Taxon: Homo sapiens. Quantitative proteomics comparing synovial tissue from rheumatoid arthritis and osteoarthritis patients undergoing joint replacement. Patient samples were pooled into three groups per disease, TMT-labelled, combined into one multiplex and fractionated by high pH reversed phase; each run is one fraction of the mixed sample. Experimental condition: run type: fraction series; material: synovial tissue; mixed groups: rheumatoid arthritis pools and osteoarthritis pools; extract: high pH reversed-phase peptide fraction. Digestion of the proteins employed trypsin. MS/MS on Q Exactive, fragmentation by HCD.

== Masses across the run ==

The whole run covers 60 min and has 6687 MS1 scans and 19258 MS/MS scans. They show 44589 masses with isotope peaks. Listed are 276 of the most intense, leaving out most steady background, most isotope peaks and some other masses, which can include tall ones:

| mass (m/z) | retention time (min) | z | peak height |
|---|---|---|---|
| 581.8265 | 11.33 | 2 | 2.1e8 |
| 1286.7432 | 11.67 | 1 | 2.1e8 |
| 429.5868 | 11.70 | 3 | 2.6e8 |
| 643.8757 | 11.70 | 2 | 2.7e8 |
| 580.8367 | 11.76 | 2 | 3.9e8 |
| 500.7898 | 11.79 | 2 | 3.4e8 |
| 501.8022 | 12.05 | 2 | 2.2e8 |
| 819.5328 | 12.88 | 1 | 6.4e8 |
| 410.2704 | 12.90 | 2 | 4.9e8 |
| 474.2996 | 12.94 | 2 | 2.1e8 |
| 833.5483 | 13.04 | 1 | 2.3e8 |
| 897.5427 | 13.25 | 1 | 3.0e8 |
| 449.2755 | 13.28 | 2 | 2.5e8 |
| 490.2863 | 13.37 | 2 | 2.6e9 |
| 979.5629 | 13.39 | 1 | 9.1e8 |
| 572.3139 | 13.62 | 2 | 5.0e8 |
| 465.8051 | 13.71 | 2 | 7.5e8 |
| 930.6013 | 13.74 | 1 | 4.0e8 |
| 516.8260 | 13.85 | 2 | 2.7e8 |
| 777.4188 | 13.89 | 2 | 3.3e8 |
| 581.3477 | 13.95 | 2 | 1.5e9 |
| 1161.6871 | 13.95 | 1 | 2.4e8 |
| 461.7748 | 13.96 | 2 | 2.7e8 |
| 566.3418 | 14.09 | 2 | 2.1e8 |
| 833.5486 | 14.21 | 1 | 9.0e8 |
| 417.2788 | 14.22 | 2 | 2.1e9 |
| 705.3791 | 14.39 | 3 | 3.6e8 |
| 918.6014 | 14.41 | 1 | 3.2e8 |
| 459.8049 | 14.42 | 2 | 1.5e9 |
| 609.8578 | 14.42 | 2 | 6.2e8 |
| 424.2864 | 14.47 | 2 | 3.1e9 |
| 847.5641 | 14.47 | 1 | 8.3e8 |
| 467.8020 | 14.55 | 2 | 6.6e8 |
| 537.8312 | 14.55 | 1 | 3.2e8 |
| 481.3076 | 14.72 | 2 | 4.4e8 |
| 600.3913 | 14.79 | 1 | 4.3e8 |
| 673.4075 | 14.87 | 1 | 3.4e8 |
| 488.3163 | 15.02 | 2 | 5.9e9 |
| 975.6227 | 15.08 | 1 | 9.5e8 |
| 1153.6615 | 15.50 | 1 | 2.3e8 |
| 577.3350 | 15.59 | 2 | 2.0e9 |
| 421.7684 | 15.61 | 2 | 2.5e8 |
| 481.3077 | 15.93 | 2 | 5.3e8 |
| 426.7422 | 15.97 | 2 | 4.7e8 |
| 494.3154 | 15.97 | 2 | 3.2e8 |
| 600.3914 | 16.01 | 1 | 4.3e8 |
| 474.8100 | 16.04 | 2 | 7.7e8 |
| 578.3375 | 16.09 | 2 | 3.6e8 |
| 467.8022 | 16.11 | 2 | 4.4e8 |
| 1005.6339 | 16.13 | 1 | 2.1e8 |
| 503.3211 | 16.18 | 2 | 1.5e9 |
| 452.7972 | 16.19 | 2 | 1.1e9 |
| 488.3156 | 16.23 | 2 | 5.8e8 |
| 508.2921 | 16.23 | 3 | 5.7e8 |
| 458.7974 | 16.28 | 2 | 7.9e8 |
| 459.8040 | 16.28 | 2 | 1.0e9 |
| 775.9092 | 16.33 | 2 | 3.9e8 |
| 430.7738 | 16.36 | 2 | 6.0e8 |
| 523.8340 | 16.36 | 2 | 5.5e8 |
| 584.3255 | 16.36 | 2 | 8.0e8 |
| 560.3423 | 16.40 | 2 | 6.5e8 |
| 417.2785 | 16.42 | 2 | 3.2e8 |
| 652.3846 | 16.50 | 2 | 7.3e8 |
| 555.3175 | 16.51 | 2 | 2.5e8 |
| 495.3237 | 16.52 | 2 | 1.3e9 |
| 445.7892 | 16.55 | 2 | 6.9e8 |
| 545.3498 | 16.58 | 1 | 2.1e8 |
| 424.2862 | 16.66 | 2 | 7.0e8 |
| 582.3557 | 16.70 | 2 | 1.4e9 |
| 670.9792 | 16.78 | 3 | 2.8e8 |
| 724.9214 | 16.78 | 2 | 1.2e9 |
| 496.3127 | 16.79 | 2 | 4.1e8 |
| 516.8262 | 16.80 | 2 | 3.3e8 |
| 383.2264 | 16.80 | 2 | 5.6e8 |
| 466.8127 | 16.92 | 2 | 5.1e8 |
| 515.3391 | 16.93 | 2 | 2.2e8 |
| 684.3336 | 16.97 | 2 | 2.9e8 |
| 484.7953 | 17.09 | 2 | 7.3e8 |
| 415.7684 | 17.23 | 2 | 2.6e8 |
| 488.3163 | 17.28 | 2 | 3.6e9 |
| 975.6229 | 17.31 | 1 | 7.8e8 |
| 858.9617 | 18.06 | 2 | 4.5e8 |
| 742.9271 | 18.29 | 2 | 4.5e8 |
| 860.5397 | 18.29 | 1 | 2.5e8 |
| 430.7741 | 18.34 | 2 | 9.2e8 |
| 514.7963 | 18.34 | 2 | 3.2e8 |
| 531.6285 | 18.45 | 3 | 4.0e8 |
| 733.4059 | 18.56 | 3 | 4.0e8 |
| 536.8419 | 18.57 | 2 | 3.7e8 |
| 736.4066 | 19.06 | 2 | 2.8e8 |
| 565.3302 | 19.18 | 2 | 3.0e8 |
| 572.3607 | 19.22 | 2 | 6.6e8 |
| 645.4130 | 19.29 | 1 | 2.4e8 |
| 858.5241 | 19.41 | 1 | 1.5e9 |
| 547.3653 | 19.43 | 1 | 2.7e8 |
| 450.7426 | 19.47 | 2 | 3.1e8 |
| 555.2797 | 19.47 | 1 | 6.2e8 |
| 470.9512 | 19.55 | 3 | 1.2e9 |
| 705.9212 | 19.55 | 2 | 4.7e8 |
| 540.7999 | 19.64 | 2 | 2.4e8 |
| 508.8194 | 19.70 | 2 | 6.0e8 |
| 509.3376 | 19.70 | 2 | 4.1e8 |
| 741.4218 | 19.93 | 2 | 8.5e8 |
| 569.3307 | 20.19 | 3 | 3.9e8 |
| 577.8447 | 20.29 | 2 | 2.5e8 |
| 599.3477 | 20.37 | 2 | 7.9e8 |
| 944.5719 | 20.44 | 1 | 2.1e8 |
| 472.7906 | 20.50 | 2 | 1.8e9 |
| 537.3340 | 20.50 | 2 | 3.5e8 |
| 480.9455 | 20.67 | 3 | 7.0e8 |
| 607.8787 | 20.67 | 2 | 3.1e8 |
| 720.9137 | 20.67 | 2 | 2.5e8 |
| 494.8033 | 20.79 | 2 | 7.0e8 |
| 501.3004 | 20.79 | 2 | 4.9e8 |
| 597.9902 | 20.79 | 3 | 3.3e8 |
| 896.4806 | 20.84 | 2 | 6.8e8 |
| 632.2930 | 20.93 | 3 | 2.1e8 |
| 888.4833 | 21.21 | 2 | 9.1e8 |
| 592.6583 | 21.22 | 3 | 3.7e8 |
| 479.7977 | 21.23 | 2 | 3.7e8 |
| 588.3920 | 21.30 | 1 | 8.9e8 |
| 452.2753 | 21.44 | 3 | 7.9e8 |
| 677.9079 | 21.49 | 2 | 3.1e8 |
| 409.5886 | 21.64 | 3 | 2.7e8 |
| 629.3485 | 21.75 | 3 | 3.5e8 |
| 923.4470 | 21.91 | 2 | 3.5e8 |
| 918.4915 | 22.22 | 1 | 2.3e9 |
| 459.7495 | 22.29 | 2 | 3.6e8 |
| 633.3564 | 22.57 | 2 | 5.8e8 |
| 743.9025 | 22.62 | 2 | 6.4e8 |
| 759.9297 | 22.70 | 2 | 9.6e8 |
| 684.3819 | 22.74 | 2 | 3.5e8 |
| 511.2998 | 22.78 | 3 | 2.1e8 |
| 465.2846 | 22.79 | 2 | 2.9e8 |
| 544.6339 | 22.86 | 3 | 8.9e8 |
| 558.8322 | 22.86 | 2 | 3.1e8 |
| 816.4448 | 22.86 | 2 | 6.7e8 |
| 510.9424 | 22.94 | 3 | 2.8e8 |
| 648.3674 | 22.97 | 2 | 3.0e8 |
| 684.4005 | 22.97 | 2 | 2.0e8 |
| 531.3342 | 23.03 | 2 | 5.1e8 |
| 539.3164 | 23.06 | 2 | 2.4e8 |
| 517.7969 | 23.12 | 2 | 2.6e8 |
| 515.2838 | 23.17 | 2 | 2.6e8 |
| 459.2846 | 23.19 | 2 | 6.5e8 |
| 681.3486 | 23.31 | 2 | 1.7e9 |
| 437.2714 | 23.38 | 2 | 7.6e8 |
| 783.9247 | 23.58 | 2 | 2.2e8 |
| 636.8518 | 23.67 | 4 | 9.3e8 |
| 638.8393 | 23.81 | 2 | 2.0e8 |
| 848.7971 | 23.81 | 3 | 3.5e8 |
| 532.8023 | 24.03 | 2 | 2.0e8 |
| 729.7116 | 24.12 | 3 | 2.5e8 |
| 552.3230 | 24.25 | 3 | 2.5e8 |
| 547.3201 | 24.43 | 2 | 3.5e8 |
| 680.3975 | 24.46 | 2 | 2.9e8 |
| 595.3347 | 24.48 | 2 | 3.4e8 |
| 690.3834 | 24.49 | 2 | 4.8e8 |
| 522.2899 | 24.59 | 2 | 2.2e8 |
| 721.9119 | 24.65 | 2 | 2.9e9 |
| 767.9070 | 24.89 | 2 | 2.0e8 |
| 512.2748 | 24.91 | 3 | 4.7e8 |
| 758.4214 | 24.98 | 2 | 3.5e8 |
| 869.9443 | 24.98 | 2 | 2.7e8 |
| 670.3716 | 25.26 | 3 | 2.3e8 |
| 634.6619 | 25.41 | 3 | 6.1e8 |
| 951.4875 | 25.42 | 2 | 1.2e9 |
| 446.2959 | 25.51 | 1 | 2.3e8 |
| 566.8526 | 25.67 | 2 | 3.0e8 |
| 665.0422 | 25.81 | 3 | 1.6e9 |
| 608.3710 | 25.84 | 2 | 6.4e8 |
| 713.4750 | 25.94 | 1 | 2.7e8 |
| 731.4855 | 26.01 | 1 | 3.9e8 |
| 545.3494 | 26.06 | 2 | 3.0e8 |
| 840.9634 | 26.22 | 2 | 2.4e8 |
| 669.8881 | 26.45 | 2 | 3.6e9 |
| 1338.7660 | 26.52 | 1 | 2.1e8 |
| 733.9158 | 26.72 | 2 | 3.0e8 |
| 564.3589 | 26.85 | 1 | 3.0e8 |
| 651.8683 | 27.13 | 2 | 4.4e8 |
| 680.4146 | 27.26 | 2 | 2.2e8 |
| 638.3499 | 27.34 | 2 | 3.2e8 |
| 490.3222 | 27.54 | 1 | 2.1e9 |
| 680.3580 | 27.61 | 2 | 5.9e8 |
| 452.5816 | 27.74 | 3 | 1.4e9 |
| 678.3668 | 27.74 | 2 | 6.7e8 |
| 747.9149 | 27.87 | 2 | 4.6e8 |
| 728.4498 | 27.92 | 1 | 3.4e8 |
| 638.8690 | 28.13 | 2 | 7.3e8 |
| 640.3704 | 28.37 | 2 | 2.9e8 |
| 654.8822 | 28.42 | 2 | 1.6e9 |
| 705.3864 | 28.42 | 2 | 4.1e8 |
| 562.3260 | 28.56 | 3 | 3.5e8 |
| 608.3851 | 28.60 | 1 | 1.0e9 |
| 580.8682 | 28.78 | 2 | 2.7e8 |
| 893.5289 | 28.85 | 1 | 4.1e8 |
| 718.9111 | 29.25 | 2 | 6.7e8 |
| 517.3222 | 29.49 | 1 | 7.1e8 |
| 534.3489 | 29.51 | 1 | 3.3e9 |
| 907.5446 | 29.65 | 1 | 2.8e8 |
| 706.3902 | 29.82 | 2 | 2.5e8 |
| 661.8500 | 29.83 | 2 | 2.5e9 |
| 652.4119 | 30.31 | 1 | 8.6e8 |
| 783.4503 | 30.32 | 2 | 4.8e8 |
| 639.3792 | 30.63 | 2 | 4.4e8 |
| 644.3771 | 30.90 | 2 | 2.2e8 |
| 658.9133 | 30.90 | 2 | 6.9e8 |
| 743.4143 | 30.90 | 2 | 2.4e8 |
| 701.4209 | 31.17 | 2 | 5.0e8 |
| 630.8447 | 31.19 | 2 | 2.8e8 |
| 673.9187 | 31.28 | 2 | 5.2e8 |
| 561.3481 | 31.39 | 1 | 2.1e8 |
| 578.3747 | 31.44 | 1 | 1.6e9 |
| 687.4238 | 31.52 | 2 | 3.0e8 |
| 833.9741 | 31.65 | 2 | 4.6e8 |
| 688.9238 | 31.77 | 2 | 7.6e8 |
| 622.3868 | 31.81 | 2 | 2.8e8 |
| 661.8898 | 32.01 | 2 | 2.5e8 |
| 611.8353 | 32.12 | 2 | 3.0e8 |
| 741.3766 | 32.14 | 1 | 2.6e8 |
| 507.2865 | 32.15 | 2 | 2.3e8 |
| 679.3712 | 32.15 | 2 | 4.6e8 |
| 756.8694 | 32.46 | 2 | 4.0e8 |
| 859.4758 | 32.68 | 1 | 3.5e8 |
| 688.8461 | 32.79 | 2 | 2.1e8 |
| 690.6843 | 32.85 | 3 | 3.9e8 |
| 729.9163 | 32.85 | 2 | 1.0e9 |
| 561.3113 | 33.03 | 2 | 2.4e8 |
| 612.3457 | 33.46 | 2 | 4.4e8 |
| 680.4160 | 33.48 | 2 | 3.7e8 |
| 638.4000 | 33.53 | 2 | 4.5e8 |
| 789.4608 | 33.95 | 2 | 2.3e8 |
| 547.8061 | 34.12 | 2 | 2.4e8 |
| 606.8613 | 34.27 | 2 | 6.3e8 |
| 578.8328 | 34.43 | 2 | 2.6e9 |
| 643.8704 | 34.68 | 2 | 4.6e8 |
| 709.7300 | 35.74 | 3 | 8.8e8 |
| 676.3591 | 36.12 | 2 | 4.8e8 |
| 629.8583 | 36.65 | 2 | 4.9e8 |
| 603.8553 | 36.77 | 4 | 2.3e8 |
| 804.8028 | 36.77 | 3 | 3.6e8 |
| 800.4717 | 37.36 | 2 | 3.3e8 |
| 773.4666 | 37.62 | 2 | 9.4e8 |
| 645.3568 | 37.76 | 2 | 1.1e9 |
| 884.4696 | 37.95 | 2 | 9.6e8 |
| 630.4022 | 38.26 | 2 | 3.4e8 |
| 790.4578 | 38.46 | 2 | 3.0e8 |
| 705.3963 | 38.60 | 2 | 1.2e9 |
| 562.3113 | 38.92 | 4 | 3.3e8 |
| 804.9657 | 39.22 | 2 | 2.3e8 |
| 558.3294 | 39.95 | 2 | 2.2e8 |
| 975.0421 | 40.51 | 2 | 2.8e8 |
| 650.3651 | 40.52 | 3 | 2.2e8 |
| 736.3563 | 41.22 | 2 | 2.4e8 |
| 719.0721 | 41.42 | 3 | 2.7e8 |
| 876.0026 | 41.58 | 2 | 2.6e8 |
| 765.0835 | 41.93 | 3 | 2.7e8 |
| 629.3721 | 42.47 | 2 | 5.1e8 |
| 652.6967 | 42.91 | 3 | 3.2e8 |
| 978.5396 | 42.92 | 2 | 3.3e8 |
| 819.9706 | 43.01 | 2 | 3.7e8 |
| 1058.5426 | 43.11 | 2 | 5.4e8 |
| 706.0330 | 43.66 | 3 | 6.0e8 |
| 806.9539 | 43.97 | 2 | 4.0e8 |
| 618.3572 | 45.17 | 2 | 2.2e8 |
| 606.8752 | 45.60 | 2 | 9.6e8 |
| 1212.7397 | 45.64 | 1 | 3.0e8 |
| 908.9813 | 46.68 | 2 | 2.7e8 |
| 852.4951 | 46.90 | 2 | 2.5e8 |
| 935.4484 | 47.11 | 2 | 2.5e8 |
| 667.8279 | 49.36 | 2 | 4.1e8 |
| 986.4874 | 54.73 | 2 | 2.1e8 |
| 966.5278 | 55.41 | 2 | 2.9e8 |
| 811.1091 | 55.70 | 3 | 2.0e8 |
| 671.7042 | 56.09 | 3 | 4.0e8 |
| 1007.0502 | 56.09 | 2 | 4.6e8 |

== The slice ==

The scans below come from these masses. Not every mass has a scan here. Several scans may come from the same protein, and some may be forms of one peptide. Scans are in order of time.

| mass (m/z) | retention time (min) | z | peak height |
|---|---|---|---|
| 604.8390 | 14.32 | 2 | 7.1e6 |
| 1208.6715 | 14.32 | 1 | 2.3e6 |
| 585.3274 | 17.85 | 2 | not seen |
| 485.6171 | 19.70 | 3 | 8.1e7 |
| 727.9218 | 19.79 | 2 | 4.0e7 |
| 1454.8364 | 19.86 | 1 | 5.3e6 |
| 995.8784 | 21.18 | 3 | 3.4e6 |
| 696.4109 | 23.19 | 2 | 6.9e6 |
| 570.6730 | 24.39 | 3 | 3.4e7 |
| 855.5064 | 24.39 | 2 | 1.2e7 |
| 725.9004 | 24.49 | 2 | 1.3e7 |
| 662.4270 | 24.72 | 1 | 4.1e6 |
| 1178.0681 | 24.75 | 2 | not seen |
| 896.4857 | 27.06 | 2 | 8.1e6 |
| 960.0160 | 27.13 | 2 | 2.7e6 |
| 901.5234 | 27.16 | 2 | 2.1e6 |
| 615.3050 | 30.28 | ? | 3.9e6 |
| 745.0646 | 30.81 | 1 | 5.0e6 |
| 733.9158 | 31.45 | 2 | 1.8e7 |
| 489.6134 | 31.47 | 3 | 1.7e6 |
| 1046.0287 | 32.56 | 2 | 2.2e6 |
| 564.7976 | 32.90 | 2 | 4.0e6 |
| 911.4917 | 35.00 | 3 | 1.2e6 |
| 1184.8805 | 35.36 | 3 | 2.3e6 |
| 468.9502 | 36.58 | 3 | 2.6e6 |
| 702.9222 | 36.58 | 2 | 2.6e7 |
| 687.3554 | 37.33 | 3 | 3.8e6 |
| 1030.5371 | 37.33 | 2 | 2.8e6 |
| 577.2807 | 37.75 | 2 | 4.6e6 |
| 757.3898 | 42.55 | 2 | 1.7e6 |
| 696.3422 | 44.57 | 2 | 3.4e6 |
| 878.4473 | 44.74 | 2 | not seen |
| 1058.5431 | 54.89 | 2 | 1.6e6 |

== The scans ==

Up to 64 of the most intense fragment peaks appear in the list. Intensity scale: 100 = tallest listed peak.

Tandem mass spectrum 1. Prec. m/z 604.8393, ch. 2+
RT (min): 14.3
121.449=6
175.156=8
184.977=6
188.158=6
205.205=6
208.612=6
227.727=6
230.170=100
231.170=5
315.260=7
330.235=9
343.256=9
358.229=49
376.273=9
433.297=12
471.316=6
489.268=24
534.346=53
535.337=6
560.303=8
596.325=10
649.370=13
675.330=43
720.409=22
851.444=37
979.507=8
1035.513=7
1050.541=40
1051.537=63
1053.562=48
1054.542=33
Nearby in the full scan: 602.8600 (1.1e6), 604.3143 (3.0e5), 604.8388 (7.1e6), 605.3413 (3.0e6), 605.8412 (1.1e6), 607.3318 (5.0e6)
Annotation:
y(1): 376.273
y(2): 433.297
y(3): 534.346
y(4): 649.370
y(5): 720.409
y(6): 851.444
b(1): 358.229
b(2): 489.268
b(3): 560.303
b(4): 675.330
a(1): 330.235
parent-NH3²⁺: 596.325
intact tag: 230.170
Proposed peptides:
  [TMT6plex]-QMADTGK[TMT6plex] (99%)
Source protein: Heterogeneous nuclear ribonucleoprotein U (HNRNPU, Q00839)

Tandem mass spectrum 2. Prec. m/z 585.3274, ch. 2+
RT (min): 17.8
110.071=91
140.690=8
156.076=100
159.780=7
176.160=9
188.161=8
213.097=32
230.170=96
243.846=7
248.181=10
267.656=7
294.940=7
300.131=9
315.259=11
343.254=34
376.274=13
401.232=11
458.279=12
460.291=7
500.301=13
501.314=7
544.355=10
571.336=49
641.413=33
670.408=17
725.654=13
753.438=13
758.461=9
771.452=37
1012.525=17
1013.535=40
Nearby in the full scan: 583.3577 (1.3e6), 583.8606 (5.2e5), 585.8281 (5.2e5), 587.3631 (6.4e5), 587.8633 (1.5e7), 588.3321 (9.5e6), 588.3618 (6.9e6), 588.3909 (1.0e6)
Annotation:
y(1): 156.076
y(2): 213.097
y(3): 300.131
b(2): 401.232
b(3): 500.301
b(4): 571.336
b(5): 670.408
b(6): 771.452
b(6)-H2O: 753.438
immonium H: 110.071
intact tag: 230.170
Proposed peptides:
  [TMT6plex]-GNVAVTVSGH (99%)
Source protein: Plasminogen (PLG, P00747)

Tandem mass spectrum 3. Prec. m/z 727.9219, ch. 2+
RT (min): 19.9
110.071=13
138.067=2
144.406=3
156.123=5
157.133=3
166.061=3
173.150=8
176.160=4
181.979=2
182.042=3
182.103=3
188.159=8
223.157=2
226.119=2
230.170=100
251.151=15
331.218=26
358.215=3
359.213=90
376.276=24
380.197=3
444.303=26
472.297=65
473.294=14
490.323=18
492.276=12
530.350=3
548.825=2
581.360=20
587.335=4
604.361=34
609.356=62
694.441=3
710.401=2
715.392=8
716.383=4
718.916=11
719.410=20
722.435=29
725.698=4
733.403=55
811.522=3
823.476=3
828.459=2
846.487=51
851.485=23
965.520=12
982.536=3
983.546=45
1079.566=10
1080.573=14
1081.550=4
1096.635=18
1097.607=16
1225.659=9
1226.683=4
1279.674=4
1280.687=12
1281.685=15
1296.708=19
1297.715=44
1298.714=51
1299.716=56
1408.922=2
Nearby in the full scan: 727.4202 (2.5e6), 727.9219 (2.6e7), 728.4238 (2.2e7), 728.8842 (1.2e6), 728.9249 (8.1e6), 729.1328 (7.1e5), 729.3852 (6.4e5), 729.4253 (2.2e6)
Annotation:
y(1): 376.276
y(2): 490.323
y(3): 604.361
y(4): 733.403
y(5): 846.487
y(6): 983.546
y(6)²⁺: 492.276
y(7): 1096.635
b(1): 359.213
b(2): 472.297
b(3): 609.356
b(4): 722.435
b(5): 851.485
b(6): 965.520
b(7): 1079.566
y(2)-NH3: 473.294
y(3)-NH3: 587.335
y(4)-H2O: 715.392
y(4)-NH3: 716.383
a(1): 331.218
a(2): 444.303
a(3): 581.360
a(4): 694.441
parent-H2O²⁺: 718.916
parent-NH3²⁺: 719.410
internal IH-CO: 223.157
internal IH: 251.151
immonium H: 110.071
intact tag: 230.170
Proposed peptides:
  [TMT6plex]-EIHLENNK[TMT6plex] (99%)
Source protein: Asporin (ASPN, Q9BXN1)

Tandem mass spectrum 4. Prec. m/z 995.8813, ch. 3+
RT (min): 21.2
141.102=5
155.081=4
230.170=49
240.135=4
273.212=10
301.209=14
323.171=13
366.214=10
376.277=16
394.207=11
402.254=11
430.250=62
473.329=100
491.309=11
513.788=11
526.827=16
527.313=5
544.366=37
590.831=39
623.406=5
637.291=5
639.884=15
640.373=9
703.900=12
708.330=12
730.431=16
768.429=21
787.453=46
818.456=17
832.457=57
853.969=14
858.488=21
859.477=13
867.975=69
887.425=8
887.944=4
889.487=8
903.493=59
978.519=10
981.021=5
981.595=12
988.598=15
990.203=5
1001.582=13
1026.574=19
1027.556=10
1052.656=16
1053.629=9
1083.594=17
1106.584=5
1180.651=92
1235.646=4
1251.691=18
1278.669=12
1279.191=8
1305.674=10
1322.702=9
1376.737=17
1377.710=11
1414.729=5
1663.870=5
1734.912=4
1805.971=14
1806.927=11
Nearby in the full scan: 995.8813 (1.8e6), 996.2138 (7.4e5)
Annotation:
y(1): 376.277
y(2): 473.329
y(3): 544.366
y(5): 730.431
y(6): 787.453
y(7): 858.488
y(9): 1026.574
y(9)²⁺: 513.788
y(10): 1083.594
y(11): 1180.651
y(11)²⁺: 590.831
y(12): 1251.691
b(1): 301.209
b(2): 430.250
b(3): 527.313
b(5)²⁺: 491.309
b(6): 1052.656
b(6)²⁺: 526.827
b(8)²⁺: 639.884
b(9)²⁺: 703.900
b(10)²⁺: 768.429
b(11)²⁺: 832.457
b(12): 1734.912
b(12)²⁺: 867.975
b(13): 1805.971
b(13)²⁺: 903.493
b(23)²⁺: 1305.674
b(12)-NH3²⁺: 859.477
a(1): 273.212
a(2): 402.254
parent-NH3³⁺: 990.203
internal PG: 155.081
internal AAP: 240.135
internal APGP: 323.171
internal PGPAA: 394.207
internal PPK[TMT6plex]A: 623.406
intact tag: 230.170
Proposed peptides:
  [TMT6plex]-AEPPK[TMT6plex]APEQEQAAPGPAAGGEAPK[TMT6plex] (99%)
Source protein: Brain acid soluble protein 1 (BASP1, P80723)

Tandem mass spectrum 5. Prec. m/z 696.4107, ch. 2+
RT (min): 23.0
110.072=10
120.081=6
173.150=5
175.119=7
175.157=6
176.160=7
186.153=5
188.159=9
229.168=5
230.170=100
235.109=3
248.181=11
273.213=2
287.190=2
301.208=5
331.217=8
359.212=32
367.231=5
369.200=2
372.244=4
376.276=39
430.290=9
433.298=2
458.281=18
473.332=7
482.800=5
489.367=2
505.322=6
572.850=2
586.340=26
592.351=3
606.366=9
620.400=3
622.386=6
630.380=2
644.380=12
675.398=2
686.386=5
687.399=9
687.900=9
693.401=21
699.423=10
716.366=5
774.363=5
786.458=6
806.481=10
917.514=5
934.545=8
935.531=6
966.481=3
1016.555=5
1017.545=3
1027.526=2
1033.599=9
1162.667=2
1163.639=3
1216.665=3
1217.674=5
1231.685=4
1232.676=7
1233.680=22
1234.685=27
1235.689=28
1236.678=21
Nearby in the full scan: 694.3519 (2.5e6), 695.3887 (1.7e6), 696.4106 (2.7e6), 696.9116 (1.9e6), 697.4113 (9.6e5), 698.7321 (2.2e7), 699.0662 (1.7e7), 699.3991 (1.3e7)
Annotation:
y(1): 376.276
y(2): 505.322
y(3): 606.366
y(4): 693.401
y(5): 806.481
y(6): 934.545
y(7): 1033.599
b(1): 359.212
b(2): 458.281
b(3): 586.340
b(4): 699.423
b(5): 786.458
b(7): 1016.555
y(6)-NH3: 917.514
a(1): 331.217
a(2): 430.290
parent-H2O²⁺: 687.399
parent-NH3²⁺: 687.900
intact tag: 230.170
Proposed peptides:
  [TMT6plex]-EVQISTEK[TMT6plex] (99%)
Source protein: Intermembrane lipid transfer protein VPS13C (VPS13C, Q709C8)

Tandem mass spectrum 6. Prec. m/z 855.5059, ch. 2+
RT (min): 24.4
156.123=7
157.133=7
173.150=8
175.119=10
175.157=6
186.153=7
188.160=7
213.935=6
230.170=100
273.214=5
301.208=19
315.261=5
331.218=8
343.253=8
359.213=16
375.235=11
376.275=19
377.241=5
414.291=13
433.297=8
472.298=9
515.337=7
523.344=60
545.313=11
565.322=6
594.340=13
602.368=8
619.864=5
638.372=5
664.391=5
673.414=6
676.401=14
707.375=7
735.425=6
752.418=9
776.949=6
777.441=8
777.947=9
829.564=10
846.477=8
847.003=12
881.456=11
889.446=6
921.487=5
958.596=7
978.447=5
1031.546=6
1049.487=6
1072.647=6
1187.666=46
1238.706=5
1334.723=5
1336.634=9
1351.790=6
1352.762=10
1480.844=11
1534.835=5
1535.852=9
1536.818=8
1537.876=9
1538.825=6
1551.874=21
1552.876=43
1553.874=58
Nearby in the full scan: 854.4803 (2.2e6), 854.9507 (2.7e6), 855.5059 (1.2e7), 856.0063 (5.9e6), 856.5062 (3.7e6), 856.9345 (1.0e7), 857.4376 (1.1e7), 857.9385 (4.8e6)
Annotation:
y(1): 376.275
y(2): 523.344
y(3): 638.372
y(4): 752.418
y(5): 881.456
y(6): 1238.706
y(6)²⁺: 619.864
y(7): 1351.790
y(7)²⁺: 676.401
b(1): 359.213
b(2): 472.298
b(3): 829.564
b(4): 958.596
b(5): 1072.647
b(6): 1187.666
b(6)²⁺: 594.340
b(7): 1334.723
a(1): 331.218
parent-NH3²⁺: 847.003
intact tag: 230.170
Proposed peptides:
  [TMT6plex]-EIK[TMT6plex]ENDFK[TMT6plex] (99%)
Source protein: Asporin (ASPN, Q9BXN1)

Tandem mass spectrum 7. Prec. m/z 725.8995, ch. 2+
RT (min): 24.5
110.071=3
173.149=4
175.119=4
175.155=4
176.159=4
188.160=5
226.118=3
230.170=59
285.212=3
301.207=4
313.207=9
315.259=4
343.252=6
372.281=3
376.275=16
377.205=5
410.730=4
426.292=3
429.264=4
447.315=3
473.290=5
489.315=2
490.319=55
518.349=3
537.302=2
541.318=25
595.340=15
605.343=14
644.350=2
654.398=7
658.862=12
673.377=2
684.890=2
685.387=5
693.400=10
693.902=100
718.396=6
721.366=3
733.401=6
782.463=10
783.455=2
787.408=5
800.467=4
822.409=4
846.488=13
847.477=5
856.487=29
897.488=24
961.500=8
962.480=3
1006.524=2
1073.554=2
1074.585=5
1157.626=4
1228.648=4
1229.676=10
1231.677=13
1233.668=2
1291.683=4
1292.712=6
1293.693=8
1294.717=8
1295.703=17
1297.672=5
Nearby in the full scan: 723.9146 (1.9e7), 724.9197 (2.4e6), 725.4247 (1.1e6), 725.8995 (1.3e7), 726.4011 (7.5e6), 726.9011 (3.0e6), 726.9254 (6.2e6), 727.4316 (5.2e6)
Annotation:
y(1): 376.275
y(2): 490.319
y(3): 605.343
y(4): 733.401
y(5): 846.488
y(7): 1074.585
b(1): 377.205
b(4): 718.396
y(2)-NH3: 473.290
b(2)-CH4SO: 426.292
b(3)-CH4SO: 541.318
b(4)-CH4SO: 654.398
b(5)-CH4SO: 782.463
b(6)-CH4SO: 897.488
parent-CH4SO²⁺: 693.902
intact tag: 230.170
Proposed peptides:
  [TMT6plex]-M[Oxidation]LDLQN[Deamidated]NK[TMT6plex] (99%)
Source protein: Asporin (ASPN, Q9BXN1)

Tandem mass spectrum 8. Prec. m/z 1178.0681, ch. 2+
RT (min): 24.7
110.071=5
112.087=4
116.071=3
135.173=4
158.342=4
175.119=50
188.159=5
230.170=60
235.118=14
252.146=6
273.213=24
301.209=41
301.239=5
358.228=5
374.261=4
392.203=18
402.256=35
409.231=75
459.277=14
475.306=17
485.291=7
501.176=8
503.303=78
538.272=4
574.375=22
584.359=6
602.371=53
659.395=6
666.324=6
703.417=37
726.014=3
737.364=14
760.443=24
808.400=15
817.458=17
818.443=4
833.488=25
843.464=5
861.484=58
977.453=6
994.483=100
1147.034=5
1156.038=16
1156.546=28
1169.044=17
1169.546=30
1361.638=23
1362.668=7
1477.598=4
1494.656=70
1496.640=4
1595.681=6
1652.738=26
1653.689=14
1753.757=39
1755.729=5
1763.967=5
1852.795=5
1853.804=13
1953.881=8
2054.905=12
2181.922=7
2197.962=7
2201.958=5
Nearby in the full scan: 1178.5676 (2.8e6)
Annotation:
y(1): 175.119
y(3): 409.231
y(4): 538.272
y(5): 666.324
y(6): 737.364
y(7): 808.400
y(8): 994.483
y(12): 1494.656
y(13): 1595.681
y(14): 1652.738
y(15): 1753.757
y(17): 1953.881
y(17)²⁺: 977.453
y(18): 2054.905
b(1): 301.209
b(2): 402.256
b(3): 503.303
b(4): 602.371
b(5): 703.417
b(6): 760.443
b(7): 861.484
b(11): 1361.638
y(3)-NH3: 392.203
b(3)-H2O: 485.291
b(4)-H2O: 584.359
b(7)-H2O: 843.464
a(1): 273.213
a(2): 374.261
a(3): 475.306
a(4): 574.375
a(7): 833.488
parent-H2O²⁺: 1169.044
parent-NH3²⁺: 1169.546
internal PH: 235.118
internal PC[Carbamidomethyl]QD: 501.176
immonium H: 110.071
immonium R-NH3: 112.087
intact tag: 230.170
Proposed peptides:
  [TMT6plex]-ATTVTGTPC[Carbamidomethyl]QDWAAQEPHR (99%)
Source protein: Plasminogen (PLG, P00747)

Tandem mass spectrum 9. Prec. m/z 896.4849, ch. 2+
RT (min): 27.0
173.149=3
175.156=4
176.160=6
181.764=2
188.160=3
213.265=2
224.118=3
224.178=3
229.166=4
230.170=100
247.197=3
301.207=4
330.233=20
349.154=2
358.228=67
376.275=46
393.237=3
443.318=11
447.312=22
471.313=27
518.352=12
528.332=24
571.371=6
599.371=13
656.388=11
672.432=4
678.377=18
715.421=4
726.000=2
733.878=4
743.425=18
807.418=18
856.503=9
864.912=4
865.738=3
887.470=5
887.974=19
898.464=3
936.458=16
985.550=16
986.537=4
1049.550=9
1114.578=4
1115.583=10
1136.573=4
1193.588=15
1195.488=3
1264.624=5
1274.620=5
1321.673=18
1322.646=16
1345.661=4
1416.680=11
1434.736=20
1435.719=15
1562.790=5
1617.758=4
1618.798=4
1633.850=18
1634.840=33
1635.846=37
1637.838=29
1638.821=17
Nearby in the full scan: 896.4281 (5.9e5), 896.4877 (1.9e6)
Annotation:
y(1): 376.275
y(2): 447.312
y(3): 518.352
y(4): 678.377
y(5): 807.418
y(6): 936.458
y(7): 1049.550
y(8): 1136.573
y(9): 1193.588
y(10): 1264.624
y(11): 1321.673
y(12): 1434.736
b(1): 358.228
b(2): 471.313
b(3): 528.332
b(4): 599.371
b(5): 656.388
b(6): 743.425
b(7): 856.503
b(8): 985.550
b(9): 1114.578
b(10): 1274.620
b(11): 1345.661
b(12): 1416.680
a(1): 330.233
a(2): 443.318
a(4): 571.371
parent-H2O²⁺: 887.470
parent-NH3²⁺: 887.974
intact tag: 230.170
Proposed peptides:
  [TMT6plex]-QLGAGSIEEC[Carbamidomethyl]AAK[TMT6plex] (99%)
Source protein: Plasminogen (PLG, P00747)

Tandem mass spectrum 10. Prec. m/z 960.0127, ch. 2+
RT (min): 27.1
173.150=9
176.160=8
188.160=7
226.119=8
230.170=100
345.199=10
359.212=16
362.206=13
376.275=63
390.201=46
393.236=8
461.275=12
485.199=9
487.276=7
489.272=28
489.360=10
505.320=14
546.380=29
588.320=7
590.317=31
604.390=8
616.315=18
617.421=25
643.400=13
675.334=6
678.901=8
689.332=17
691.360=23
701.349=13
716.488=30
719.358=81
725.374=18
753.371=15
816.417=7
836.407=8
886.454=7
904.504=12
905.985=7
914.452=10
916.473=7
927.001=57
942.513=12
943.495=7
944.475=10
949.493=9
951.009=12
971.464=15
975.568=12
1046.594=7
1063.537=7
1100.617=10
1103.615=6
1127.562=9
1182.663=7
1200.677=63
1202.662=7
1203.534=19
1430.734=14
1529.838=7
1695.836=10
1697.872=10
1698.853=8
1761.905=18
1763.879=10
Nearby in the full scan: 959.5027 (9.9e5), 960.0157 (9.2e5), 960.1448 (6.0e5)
Annotation:
y(1): 376.275
y(2): 489.360
y(3): 546.380
y(4): 617.421
y(5): 716.488
y(8): 975.568
y(9): 1046.594
y(10): 1103.615
y(11): 1200.677
y(14): 1529.838
b(1): 390.201
b(2): 489.272
b(3): 590.317
b(4): 719.358
b(5): 816.417
b(7): 944.475
y(11)-H2O: 1182.663
b(4)-H2O: 701.349
a(1): 362.206
a(2): 461.275
a(4): 691.360
a(7): 916.473
parent-H2O²⁺: 951.009
internal PGA: 226.119
internal PGAGSD: 485.199
intact tag: 230.170
Proposed peptides:
  [TMT6plex]-C[Carbamidomethyl]VTEPGAGSDVAGIK[TMT6plex] (90%)
Source protein: Medium-chain specific acyl-CoA dehydrogenase, mitochondrial (ACADM, P11310)

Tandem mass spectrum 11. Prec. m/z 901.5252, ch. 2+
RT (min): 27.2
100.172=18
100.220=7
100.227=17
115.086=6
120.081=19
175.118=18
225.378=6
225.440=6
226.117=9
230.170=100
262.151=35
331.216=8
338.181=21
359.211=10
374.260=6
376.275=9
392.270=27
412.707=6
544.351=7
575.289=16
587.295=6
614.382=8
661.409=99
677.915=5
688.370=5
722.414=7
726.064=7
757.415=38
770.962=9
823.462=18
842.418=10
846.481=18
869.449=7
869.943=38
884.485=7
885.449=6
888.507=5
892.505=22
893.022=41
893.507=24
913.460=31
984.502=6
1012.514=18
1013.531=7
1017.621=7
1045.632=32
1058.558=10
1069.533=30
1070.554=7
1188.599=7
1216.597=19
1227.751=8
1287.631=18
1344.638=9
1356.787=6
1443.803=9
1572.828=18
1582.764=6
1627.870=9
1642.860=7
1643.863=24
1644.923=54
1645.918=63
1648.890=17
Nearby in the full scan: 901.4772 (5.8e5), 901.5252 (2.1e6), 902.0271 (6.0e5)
Annotation:
y(1): 175.118
y(2): 262.151
y(7): 757.415
y(9): 1227.751
y(9)²⁺: 614.382
y(10): 1356.787
y(11)²⁺: 722.414
b(1): 359.211
b(3): 575.289
b(4): 688.370
b(5): 1045.632
b(8)²⁺: 677.915
b(10)²⁺: 770.962
a(1): 331.216
parent-H2O²⁺: 892.505
parent-NH3²⁺: 893.022
intact tag: 230.170
Proposed peptides:
  [TMT6plex]-ESELK[TMT6plex]PLVGESR (99%)
Source protein: Intermembrane lipid transfer protein VPS13C (VPS13C, Q709C8)

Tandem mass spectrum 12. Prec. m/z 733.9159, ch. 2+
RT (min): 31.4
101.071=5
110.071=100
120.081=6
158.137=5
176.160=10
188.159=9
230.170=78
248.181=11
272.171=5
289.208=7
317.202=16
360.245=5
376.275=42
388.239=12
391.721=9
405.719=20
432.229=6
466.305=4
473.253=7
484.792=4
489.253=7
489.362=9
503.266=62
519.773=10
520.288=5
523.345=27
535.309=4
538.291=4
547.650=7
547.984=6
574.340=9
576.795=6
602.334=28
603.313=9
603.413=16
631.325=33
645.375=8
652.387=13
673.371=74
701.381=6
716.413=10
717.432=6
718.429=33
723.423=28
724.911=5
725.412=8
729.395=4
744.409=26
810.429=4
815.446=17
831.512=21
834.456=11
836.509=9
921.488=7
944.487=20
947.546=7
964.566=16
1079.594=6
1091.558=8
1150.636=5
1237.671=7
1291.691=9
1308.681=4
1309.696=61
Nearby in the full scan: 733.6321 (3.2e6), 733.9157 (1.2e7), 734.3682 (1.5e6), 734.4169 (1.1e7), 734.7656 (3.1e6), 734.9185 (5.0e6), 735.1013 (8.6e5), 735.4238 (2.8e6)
Annotation:
y(1): 376.275
y(2): 523.345
y(3): 652.387
y(4): 723.423
y(5): 836.509
y(6): 964.566
y(7): 1079.594
y(8): 1150.636
b(1): 317.202
b(2): 388.239
b(3): 503.266
b(4): 631.325
b(5): 744.409
b(6): 815.446
b(7): 944.487
b(8): 1091.558
y(6)-NH3: 947.546
a(1): 289.208
a(2): 360.245
a(5): 716.413
parent-H2O²⁺: 724.911
immonium Q: 101.071
immonium F: 120.081
intact tag: 230.170
parent-H2O²⁺ M+1: 725.412
Proposed peptides:
  [TMT6plex]-SADQIAEFK[TMT6plex] (99%)
Source protein: Isoform MLC3 of Myosin light chain 1/3, skeletal muscle isoform (MYL1, P05976-2)

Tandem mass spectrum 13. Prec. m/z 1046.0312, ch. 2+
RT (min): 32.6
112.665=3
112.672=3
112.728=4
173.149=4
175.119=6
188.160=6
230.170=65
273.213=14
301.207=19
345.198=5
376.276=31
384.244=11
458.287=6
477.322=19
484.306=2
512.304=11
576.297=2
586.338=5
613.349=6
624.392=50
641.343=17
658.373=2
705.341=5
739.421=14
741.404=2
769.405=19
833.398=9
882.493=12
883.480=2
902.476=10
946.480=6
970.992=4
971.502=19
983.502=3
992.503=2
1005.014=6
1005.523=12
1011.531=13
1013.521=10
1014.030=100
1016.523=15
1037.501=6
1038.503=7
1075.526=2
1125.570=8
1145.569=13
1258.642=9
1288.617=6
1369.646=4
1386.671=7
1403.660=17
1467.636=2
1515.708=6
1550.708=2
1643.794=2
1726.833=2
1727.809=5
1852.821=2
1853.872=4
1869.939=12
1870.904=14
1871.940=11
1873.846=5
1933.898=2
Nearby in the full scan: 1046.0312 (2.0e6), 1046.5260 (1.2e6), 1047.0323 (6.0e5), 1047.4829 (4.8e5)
Annotation:
y(1): 376.276
y(2): 477.322
y(3): 624.392
y(4): 739.421
y(5): 902.476
y(6): 1016.523
y(7): 1145.569
y(8): 1258.642
y(11): 1643.794
b(1): 301.207
b(3): 576.297
b(4): 705.341
b(5): 833.398
b(6): 946.480
b(7): 1075.526
b(10): 1467.636
y(12)-CH4SO: 1726.833
b(2)-CH4SO: 384.244
b(3)-CH4SO: 512.304
b(4)-CH4SO: 641.343
b(5)-CH4SO: 769.405
b(7)-CH4SO: 1011.531
b(8)-CH4SO: 1125.570
b(10)-CH4SO: 1403.660
a(1): 273.213
parent-CH4SO²⁺: 1014.030
parent-NH3²⁺: 1037.501
intact tag: 230.170
Proposed peptides:
  [TMT6plex]-AM[Oxidation]QEQLENYDFTK[TMT6plex] (99%)
Source protein: EH domain-containing protein 4 (EHD4, Q9H223)

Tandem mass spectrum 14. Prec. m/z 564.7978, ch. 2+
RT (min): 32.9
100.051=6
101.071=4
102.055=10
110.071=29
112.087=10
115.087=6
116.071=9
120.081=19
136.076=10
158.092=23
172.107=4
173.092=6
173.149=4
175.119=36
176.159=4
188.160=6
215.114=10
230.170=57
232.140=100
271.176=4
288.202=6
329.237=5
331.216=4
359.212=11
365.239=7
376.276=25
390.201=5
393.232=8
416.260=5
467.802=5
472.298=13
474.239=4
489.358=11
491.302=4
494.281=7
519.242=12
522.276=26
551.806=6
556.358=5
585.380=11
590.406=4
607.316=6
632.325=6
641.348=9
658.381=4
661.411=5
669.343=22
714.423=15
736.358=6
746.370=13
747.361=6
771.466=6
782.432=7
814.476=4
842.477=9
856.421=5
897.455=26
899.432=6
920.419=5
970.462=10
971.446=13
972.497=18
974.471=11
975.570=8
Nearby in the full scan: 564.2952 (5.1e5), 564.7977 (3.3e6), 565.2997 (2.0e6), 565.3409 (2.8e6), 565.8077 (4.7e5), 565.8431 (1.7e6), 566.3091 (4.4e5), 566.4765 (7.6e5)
Annotation:
y(1): 175.119
y(2): 232.140
y(5): 607.316
y(6): 736.358
b(1): 393.232
b(2): 522.276
b(3): 669.343
b(4): 782.432
b(5): 897.455
y(1)-NH3: 158.092
y(2)-NH3: 215.114
a(1): 365.239
a(2): 494.281
a(3): 641.348
internal EFL: 390.201
immonium E: 102.055
immonium R-NH3: 112.087
immonium F: 120.081
immonium Y: 136.076
intact tag: 230.170
Proposed peptides:
  [TMT6plex]-YEFLN[Deamidated]GR (99%)
Source protein: Plasminogen (PLG, P00747)

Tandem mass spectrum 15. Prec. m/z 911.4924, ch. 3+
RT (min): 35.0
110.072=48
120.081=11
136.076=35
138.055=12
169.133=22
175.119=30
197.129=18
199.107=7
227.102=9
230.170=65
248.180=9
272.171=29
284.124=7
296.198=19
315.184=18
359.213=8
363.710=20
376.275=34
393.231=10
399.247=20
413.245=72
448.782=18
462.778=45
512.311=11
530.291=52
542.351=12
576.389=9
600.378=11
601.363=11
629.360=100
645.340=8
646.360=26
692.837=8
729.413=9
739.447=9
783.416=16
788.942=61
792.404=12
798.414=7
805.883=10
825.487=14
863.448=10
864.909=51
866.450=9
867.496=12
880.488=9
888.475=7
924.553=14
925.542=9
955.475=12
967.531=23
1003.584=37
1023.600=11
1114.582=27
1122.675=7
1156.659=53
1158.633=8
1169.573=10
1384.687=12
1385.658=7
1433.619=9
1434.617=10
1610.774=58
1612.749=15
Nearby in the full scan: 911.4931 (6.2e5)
Annotation:
y(1): 175.119
y(5): 600.378
y(6): 729.413
y(8): 967.531
y(10): 1169.573
y(13): 1384.687
y(13)²⁺: 692.837
y(15): 1610.774
y(15)²⁺: 805.883
b(1): 393.231
b(2): 530.291
b(3): 629.360
b(3)²⁺: 315.184
b(4)²⁺: 363.710
b(5): 825.487
b(5)²⁺: 413.245
b(6): 924.553
b(6)²⁺: 462.778
b(7): 1023.600
b(7)²⁺: 512.311
b(8): 1122.675
a(3): 601.363
internal VP-CO: 169.133
internal VP: 197.129
internal PE-CO: 199.107
internal PE: 227.102
internal PEG: 284.124
internal VPV: 296.198
immonium H: 110.072
immonium Y: 136.076
intact tag: 230.170
Proposed peptides:
  [TMT6plex]-YHVPVVVVPEGSASDTHEQAILR (99%)
Source protein: Dolichyl-diphosphooligosaccharide--protein glycosyltransferase subunit 2 (RPN2, P04844)

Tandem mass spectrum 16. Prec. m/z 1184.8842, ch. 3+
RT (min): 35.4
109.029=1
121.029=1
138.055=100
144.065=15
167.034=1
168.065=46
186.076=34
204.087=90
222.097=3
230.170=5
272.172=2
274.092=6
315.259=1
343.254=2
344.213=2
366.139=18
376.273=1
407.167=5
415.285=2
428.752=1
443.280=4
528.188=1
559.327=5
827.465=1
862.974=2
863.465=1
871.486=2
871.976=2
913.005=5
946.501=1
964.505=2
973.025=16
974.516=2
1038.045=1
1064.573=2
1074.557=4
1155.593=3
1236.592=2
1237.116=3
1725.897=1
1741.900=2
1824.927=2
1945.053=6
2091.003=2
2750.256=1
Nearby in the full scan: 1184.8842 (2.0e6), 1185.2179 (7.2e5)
Annotation:
y(2): 272.172
y(8): 827.465
b(1): 343.254
b(3): 559.327
b(9)-NH3: 1155.593
a(1): 315.259
oxonium HexNAc fragment: 138.055
oxonium HexNAc fragment: 144.065
oxonium HexNAc-2H2O: 168.065
oxonium HexNAc-H2O: 186.076
oxonium HexNAc: 204.087
oxonium HexHexNAc: 366.139
oxonium Hex2HexNAc: 528.188
Y0²⁺: 871.486
Y1²⁺: 973.025
Y2²⁺: 1074.557
Y1: 1945.053
intact tag: 230.170
Proposed peptides:
  [TMT6plex]-ITDIENGSLANIPR, glycosylated (about 1810 Da of glycan, composition uncertain), taking the precursor as the M+1 isotope peak (90%)
Source protein: Asporin (ASPN, Q9BXN1)

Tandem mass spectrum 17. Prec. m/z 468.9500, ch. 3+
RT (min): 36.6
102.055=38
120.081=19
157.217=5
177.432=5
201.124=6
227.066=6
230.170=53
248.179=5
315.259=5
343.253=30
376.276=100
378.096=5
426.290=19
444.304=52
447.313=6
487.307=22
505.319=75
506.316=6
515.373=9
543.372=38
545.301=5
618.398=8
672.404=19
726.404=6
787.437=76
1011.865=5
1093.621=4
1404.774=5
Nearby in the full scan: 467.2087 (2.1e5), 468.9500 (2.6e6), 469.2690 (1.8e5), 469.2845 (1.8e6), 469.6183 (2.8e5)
Annotation:
y(1): 376.276
y(2): 505.319
y(3): 618.398
b(1): 343.253
b(2): 444.304
b(3): 543.372
b(4): 672.404
b(5): 787.437
y(2)-H2O: 487.307
b(2)-H2O: 426.290
a(1): 315.259
a(3): 515.373
internal TV: 201.124
immonium E: 102.055
intact tag: 230.170
Proposed peptides:
  [TMT6plex]-LTVEDLEK[TMT6plex] (99%)
Source protein: Microtubule-associated protein RP/EB family member 1 (MAPRE1, Q15691)

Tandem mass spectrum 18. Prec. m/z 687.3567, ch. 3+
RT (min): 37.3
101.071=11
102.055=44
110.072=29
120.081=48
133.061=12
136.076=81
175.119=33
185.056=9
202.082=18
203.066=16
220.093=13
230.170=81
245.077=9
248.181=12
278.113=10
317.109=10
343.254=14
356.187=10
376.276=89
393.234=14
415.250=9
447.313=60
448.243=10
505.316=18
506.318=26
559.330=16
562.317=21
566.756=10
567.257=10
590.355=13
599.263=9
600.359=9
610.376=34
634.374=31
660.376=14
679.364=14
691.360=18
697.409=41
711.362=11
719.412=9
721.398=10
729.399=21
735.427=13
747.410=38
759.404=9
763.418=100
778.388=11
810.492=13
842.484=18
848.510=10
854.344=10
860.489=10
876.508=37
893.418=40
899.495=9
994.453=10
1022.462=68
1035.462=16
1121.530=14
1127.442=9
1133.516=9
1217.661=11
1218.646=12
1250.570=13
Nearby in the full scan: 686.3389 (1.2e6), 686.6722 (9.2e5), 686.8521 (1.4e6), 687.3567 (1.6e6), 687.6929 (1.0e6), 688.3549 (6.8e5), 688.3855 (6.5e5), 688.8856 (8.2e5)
Annotation:
y(1): 376.276
y(2): 447.313
y(3): 610.376
y(4): 697.409
y(5): 810.492
b(2): 415.250
b(3): 562.317
b(4): 691.360
b(5): 778.388
b(6): 893.418
b(7): 1022.462
b(8): 1121.530
b(9): 1250.570
immonium E: 102.055
immonium F: 120.081
immonium Y: 136.076
intact tag: 230.170
Proposed peptides:
  [TMT6plex]-ANFESDEVELSYAK[TMT6plex] (99%)
Source protein: Heterogeneous nuclear ribonucleoprotein U (HNRNPU, Q00839)

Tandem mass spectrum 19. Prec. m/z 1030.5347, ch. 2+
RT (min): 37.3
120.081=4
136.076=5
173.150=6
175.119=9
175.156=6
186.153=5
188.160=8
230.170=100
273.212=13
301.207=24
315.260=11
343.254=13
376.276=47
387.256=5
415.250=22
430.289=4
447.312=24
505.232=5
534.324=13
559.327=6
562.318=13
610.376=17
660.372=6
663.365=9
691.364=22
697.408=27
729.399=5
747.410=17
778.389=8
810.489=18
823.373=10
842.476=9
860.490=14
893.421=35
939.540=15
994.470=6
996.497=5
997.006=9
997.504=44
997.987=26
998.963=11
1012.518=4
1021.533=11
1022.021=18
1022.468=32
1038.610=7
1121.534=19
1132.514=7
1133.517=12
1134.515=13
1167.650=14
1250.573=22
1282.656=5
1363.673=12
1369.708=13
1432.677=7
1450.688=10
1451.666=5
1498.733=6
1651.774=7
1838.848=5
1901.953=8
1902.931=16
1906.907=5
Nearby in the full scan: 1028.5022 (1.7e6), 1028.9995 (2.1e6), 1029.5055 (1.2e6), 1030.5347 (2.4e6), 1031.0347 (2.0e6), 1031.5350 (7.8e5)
The same neutral mass as scan 18, at another charge and at about the same time. The peaks in common include that scan's b(7), b(8), b(9), y(1), y(2), y(3), y(4) and y(5).
Annotation:
y(1): 376.276
y(2): 447.312
y(3): 610.376
y(4): 697.408
y(5): 810.489
y(6): 939.540
y(7): 1038.610
y(8): 1167.650
y(9): 1282.656
y(10): 1369.708
y(11): 1498.733
b(1): 301.207
b(2): 415.250
b(3): 562.318
b(4): 691.364
b(5): 778.389
b(6): 893.421
b(7): 1022.468
b(8): 1121.534
b(9): 1250.573
b(10): 1363.673
b(11): 1450.688
y(2)-NH3: 430.289
b(11)-H2O: 1432.677
a(1): 273.212
a(2): 387.256
a(3): 534.324
a(4): 663.365
a(7): 994.470
parent-H2O²⁺: 1021.533
parent-NH3²⁺: 1022.021
immonium F: 120.081
immonium Y: 136.076
intact tag: 230.170
Proposed peptides:
  [TMT6plex]-ANFESDEVELSYAK[TMT6plex] (99%)
Source protein: Heterogeneous nuclear ribonucleoprotein U (HNRNPU, Q00839)

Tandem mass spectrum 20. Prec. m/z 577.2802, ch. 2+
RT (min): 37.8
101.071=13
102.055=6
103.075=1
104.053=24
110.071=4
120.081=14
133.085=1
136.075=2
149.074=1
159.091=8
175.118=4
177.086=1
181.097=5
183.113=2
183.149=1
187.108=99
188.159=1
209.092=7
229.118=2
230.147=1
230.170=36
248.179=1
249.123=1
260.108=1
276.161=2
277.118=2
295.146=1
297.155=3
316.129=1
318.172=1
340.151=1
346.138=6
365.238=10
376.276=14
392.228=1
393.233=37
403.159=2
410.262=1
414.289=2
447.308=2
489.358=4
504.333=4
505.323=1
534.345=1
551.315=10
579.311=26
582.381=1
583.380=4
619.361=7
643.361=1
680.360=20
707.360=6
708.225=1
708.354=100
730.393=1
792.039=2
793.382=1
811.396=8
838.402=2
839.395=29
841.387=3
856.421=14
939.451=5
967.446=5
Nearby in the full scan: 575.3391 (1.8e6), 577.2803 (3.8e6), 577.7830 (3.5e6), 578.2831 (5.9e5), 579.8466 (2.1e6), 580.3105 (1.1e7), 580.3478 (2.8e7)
Annotation:
y(2): 187.108
b(1): 393.233
b(2): 579.311
b(3): 708.354
b(4): 839.395
b(5): 967.446
y(3)-H2O: 297.155
a(1): 365.238
a(2): 551.315
a(3): 680.360
a(4): 811.396
internal MQ: 260.108
internal WE: 316.129
immonium Q: 101.071
immonium E: 102.055
immonium M: 104.053
immonium Y: 136.075
immonium W: 159.091
intact tag: 230.170
Proposed peptides:
  [TMT6plex]-YWEMQPA (80%)
  another sequence or form (20%)
Source protein: Asporin (ASPN, Q9BXN1), if the peptide is right

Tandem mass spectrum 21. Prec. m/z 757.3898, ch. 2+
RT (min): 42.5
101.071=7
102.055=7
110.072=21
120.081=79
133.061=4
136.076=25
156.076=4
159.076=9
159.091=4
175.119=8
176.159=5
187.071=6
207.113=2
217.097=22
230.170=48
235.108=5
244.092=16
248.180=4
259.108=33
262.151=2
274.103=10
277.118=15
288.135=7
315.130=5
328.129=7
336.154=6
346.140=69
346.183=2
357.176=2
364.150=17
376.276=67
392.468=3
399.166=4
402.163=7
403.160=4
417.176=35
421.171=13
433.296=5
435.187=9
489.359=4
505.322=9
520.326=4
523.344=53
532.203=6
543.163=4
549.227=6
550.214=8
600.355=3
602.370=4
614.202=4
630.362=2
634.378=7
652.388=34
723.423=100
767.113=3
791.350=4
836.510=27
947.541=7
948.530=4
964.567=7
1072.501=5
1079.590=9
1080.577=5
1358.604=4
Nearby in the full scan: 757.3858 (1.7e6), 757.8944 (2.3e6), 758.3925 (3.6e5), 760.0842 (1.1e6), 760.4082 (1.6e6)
Relative to scan 12, the neutral mass is about 46.95 Da heavier. Recurring here: scan 12's y(1), y(2), y(3), y(4), y(5), y(6) and y(7). Shifted by that mass: scan 12's b(1) to 364.150 (b(3) here), b(2) to 435.187 (b(4) here), b(3) to 550.214 (b(5) here), b(5) to 791.350 (b(7) here).
Annotation:
y(1): 376.276
y(2): 523.344
y(3): 652.388
y(4): 723.423
y(5): 836.510
y(6): 964.567
y(7): 1079.590
b(2): 277.118
b(3): 364.150
b(4): 435.187
b(5): 550.214
b(7): 791.350
y(3)-H2O: 634.378
y(6)-NH3: 947.541
b(2)-H2O: 259.108
b(3)-H2O: 346.140
b(4)-H2O: 417.176
b(5)-H2O: 532.203
a(1): 102.055
a(3): 336.154
internal SA: 159.076
internal AD: 187.071
internal FS-CO: 207.113
internal FS-H2O: 217.097
internal FS: 235.108
internal DQ: 244.092
internal SAD: 274.103
internal ADQ: 315.130
internal DQI: 357.176
internal SADQ: 402.163
internal FSAD: 421.171
immonium Q: 101.071
immonium F: 120.081
intact tag: 230.170
Proposed peptides:
  [Acetyl]-SFSADQIAEFK[TMT6plex] (99%)
Source protein: Isoform MLC3 of Myosin light chain 1/3, skeletal muscle isoform (MYL1, P05976-2)

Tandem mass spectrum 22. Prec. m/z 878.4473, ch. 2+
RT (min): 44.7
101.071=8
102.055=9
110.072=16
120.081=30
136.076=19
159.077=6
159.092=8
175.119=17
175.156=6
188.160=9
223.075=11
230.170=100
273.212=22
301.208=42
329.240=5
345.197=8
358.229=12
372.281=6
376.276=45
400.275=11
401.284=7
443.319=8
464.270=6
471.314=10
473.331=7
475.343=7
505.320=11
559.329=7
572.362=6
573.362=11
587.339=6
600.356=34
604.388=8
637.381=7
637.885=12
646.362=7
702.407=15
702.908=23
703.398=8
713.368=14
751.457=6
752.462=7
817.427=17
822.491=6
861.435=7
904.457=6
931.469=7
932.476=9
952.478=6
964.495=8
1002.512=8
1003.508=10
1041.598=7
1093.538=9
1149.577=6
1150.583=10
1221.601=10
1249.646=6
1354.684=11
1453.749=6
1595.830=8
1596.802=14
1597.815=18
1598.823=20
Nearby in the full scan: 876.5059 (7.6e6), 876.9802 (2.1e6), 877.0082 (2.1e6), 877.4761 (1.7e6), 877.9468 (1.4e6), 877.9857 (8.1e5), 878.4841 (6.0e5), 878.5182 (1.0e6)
Annotation: -
Proposed peptides: unassigned

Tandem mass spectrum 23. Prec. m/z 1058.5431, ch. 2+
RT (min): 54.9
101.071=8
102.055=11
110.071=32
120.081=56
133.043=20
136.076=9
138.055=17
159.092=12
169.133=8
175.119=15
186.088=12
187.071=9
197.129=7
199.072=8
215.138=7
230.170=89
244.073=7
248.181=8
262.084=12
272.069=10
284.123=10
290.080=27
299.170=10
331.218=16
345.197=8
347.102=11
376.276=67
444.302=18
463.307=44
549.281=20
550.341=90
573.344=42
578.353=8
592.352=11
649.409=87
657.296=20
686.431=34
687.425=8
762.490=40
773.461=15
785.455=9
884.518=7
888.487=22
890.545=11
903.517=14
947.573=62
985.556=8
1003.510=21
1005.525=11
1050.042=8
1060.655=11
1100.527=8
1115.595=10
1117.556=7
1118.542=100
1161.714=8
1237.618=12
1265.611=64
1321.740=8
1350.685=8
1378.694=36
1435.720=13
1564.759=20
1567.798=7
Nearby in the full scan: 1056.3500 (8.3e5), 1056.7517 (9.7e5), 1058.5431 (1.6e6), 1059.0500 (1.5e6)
Annotation:
y(1): 175.119
y(5): 657.296
y(13): 1567.798
b(3): 549.281
b(7): 1005.525
parent-NH3²⁺: 1050.042
immonium Q: 101.071
immonium E: 102.055
immonium H: 110.071
immonium F: 120.081
intact tag: 230.170
Proposed peptides:
  [TMT6plex]-GFDQTINLILDESHER (90%)
Source protein: U6 snRNA-associated Sm-like protein LSm8 (LSM8, O95777)

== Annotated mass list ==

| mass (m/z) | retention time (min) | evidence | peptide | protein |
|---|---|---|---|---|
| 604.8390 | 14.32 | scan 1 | [TMT6plex]-QMADTGK[TMT6plex] | HNRNPU |
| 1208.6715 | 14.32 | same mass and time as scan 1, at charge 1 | [TMT6plex]-QMADTGK[TMT6plex] | HNRNPU |
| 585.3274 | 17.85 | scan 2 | [TMT6plex]-GNVAVTVSGH | PLG |
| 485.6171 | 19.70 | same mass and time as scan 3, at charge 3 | [TMT6plex]-EIHLENNK[TMT6plex] | ASPN |
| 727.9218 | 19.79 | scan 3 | [TMT6plex]-EIHLENNK[TMT6plex] | ASPN |
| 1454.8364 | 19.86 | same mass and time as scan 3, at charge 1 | [TMT6plex]-EIHLENNK[TMT6plex] | ASPN |
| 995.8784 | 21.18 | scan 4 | [TMT6plex]-AEPPK[TMT6plex]APEQEQAAPGPAAGGEAPK[TMT6plex] | BASP1 |
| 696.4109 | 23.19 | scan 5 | [TMT6plex]-EVQISTEK[TMT6plex] | VPS13C |
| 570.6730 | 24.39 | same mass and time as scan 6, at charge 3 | [TMT6plex]-EIK[TMT6plex]ENDFK[TMT6plex] | ASPN |
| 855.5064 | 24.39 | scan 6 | [TMT6plex]-EIK[TMT6plex]ENDFK[TMT6plex] | ASPN |
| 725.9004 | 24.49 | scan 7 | [TMT6plex]-M[Oxidation]LDLQN[Deamidated]NK[TMT6plex] | ASPN |
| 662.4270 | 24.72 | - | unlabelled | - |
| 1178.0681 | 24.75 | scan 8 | [TMT6plex]-ATTVTGTPC[Carbamidomethyl]QDWAAQEPHR | PLG |
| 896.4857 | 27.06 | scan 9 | [TMT6plex]-QLGAGSIEEC[Carbamidomethyl]AAK[TMT6plex] | PLG |
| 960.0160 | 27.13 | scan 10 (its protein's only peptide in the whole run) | [TMT6plex]-C[Carbamidomethyl]VTEPGAGSDVAGIK[TMT6plex] | ACADM (rests on one peptide) |
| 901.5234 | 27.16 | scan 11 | [TMT6plex]-ESELK[TMT6plex]PLVGESR | VPS13C |
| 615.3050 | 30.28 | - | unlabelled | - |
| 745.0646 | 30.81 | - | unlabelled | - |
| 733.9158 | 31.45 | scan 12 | [TMT6plex]-SADQIAEFK[TMT6plex] | MYL1 |
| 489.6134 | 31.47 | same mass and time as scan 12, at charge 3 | [TMT6plex]-SADQIAEFK[TMT6plex] | MYL1 |
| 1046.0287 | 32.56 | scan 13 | [TMT6plex]-AM[Oxidation]QEQLENYDFTK[TMT6plex] | EHD4 |
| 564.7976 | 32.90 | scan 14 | [TMT6plex]-YEFLN[Deamidated]GR | PLG |
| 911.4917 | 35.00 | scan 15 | [TMT6plex]-YHVPVVVVPEGSASDTHEQAILR | RPN2 |
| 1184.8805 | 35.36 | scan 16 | [TMT6plex]-ITDIENGSLANIPR with an N-glycan of about 1810 Da, composition not settled, taking the precursor as the M+1 isotope peak | ASPN |
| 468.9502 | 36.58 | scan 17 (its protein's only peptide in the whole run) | [TMT6plex]-LTVEDLEK[TMT6plex] | MAPRE1 (rests on one peptide) |
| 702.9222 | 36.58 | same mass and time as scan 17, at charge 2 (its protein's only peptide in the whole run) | [TMT6plex]-LTVEDLEK[TMT6plex] | MAPRE1 (rests on one peptide) |
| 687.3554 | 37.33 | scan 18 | [TMT6plex]-ANFESDEVELSYAK[TMT6plex] | HNRNPU |
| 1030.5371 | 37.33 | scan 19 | [TMT6plex]-ANFESDEVELSYAK[TMT6plex] | HNRNPU |
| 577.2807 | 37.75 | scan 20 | [TMT6plex]-YWEMQPA (uncertain) | ASPN, if the peptide is right |
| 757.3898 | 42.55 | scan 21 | [Acetyl]-SFSADQIAEFK[TMT6plex] | MYL1 |
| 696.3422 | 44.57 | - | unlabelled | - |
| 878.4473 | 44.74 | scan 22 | unlabelled | - |
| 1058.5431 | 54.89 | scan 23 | [TMT6plex]-GFDQTINLILDESHER | LSM8 |

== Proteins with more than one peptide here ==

- Scans 1, 18 and 19: 2 peptides of Heterogeneous nuclear ribonucleoprotein U (HNRNPU, Q00839). These scans cover residues 410-423 and 545-551 of its 825 residues.
- Scans 2, 8, 9 and 14: 4 peptides of Plasminogen (PLG, P00747). These scans cover residues 40-52, 285-294, 494-512 and 732-738 of its 810 residues.
- Scans 3, 6, 7 and 16: 4 peptides of Asporin (ASPN, Q9BXN1). These scans cover residues 106-113, 116-123, 277-290 and 293-300 of its 380 residues. Scan 20 may belong here too.
- Scans 5 and 11: 2 peptides of Intermembrane lipid transfer protein VPS13C (VPS13C, Q709C8). These scans cover residues 1055-1062 and 1569-1580 of its 3753 residues.
- Scans 12 and 21: 2 peptides of Isoform MLC3 of Myosin light chain 1/3, skeletal muscle isoform (MYL1, P05976-2). These scans cover residues 2-12 of its 150 residues.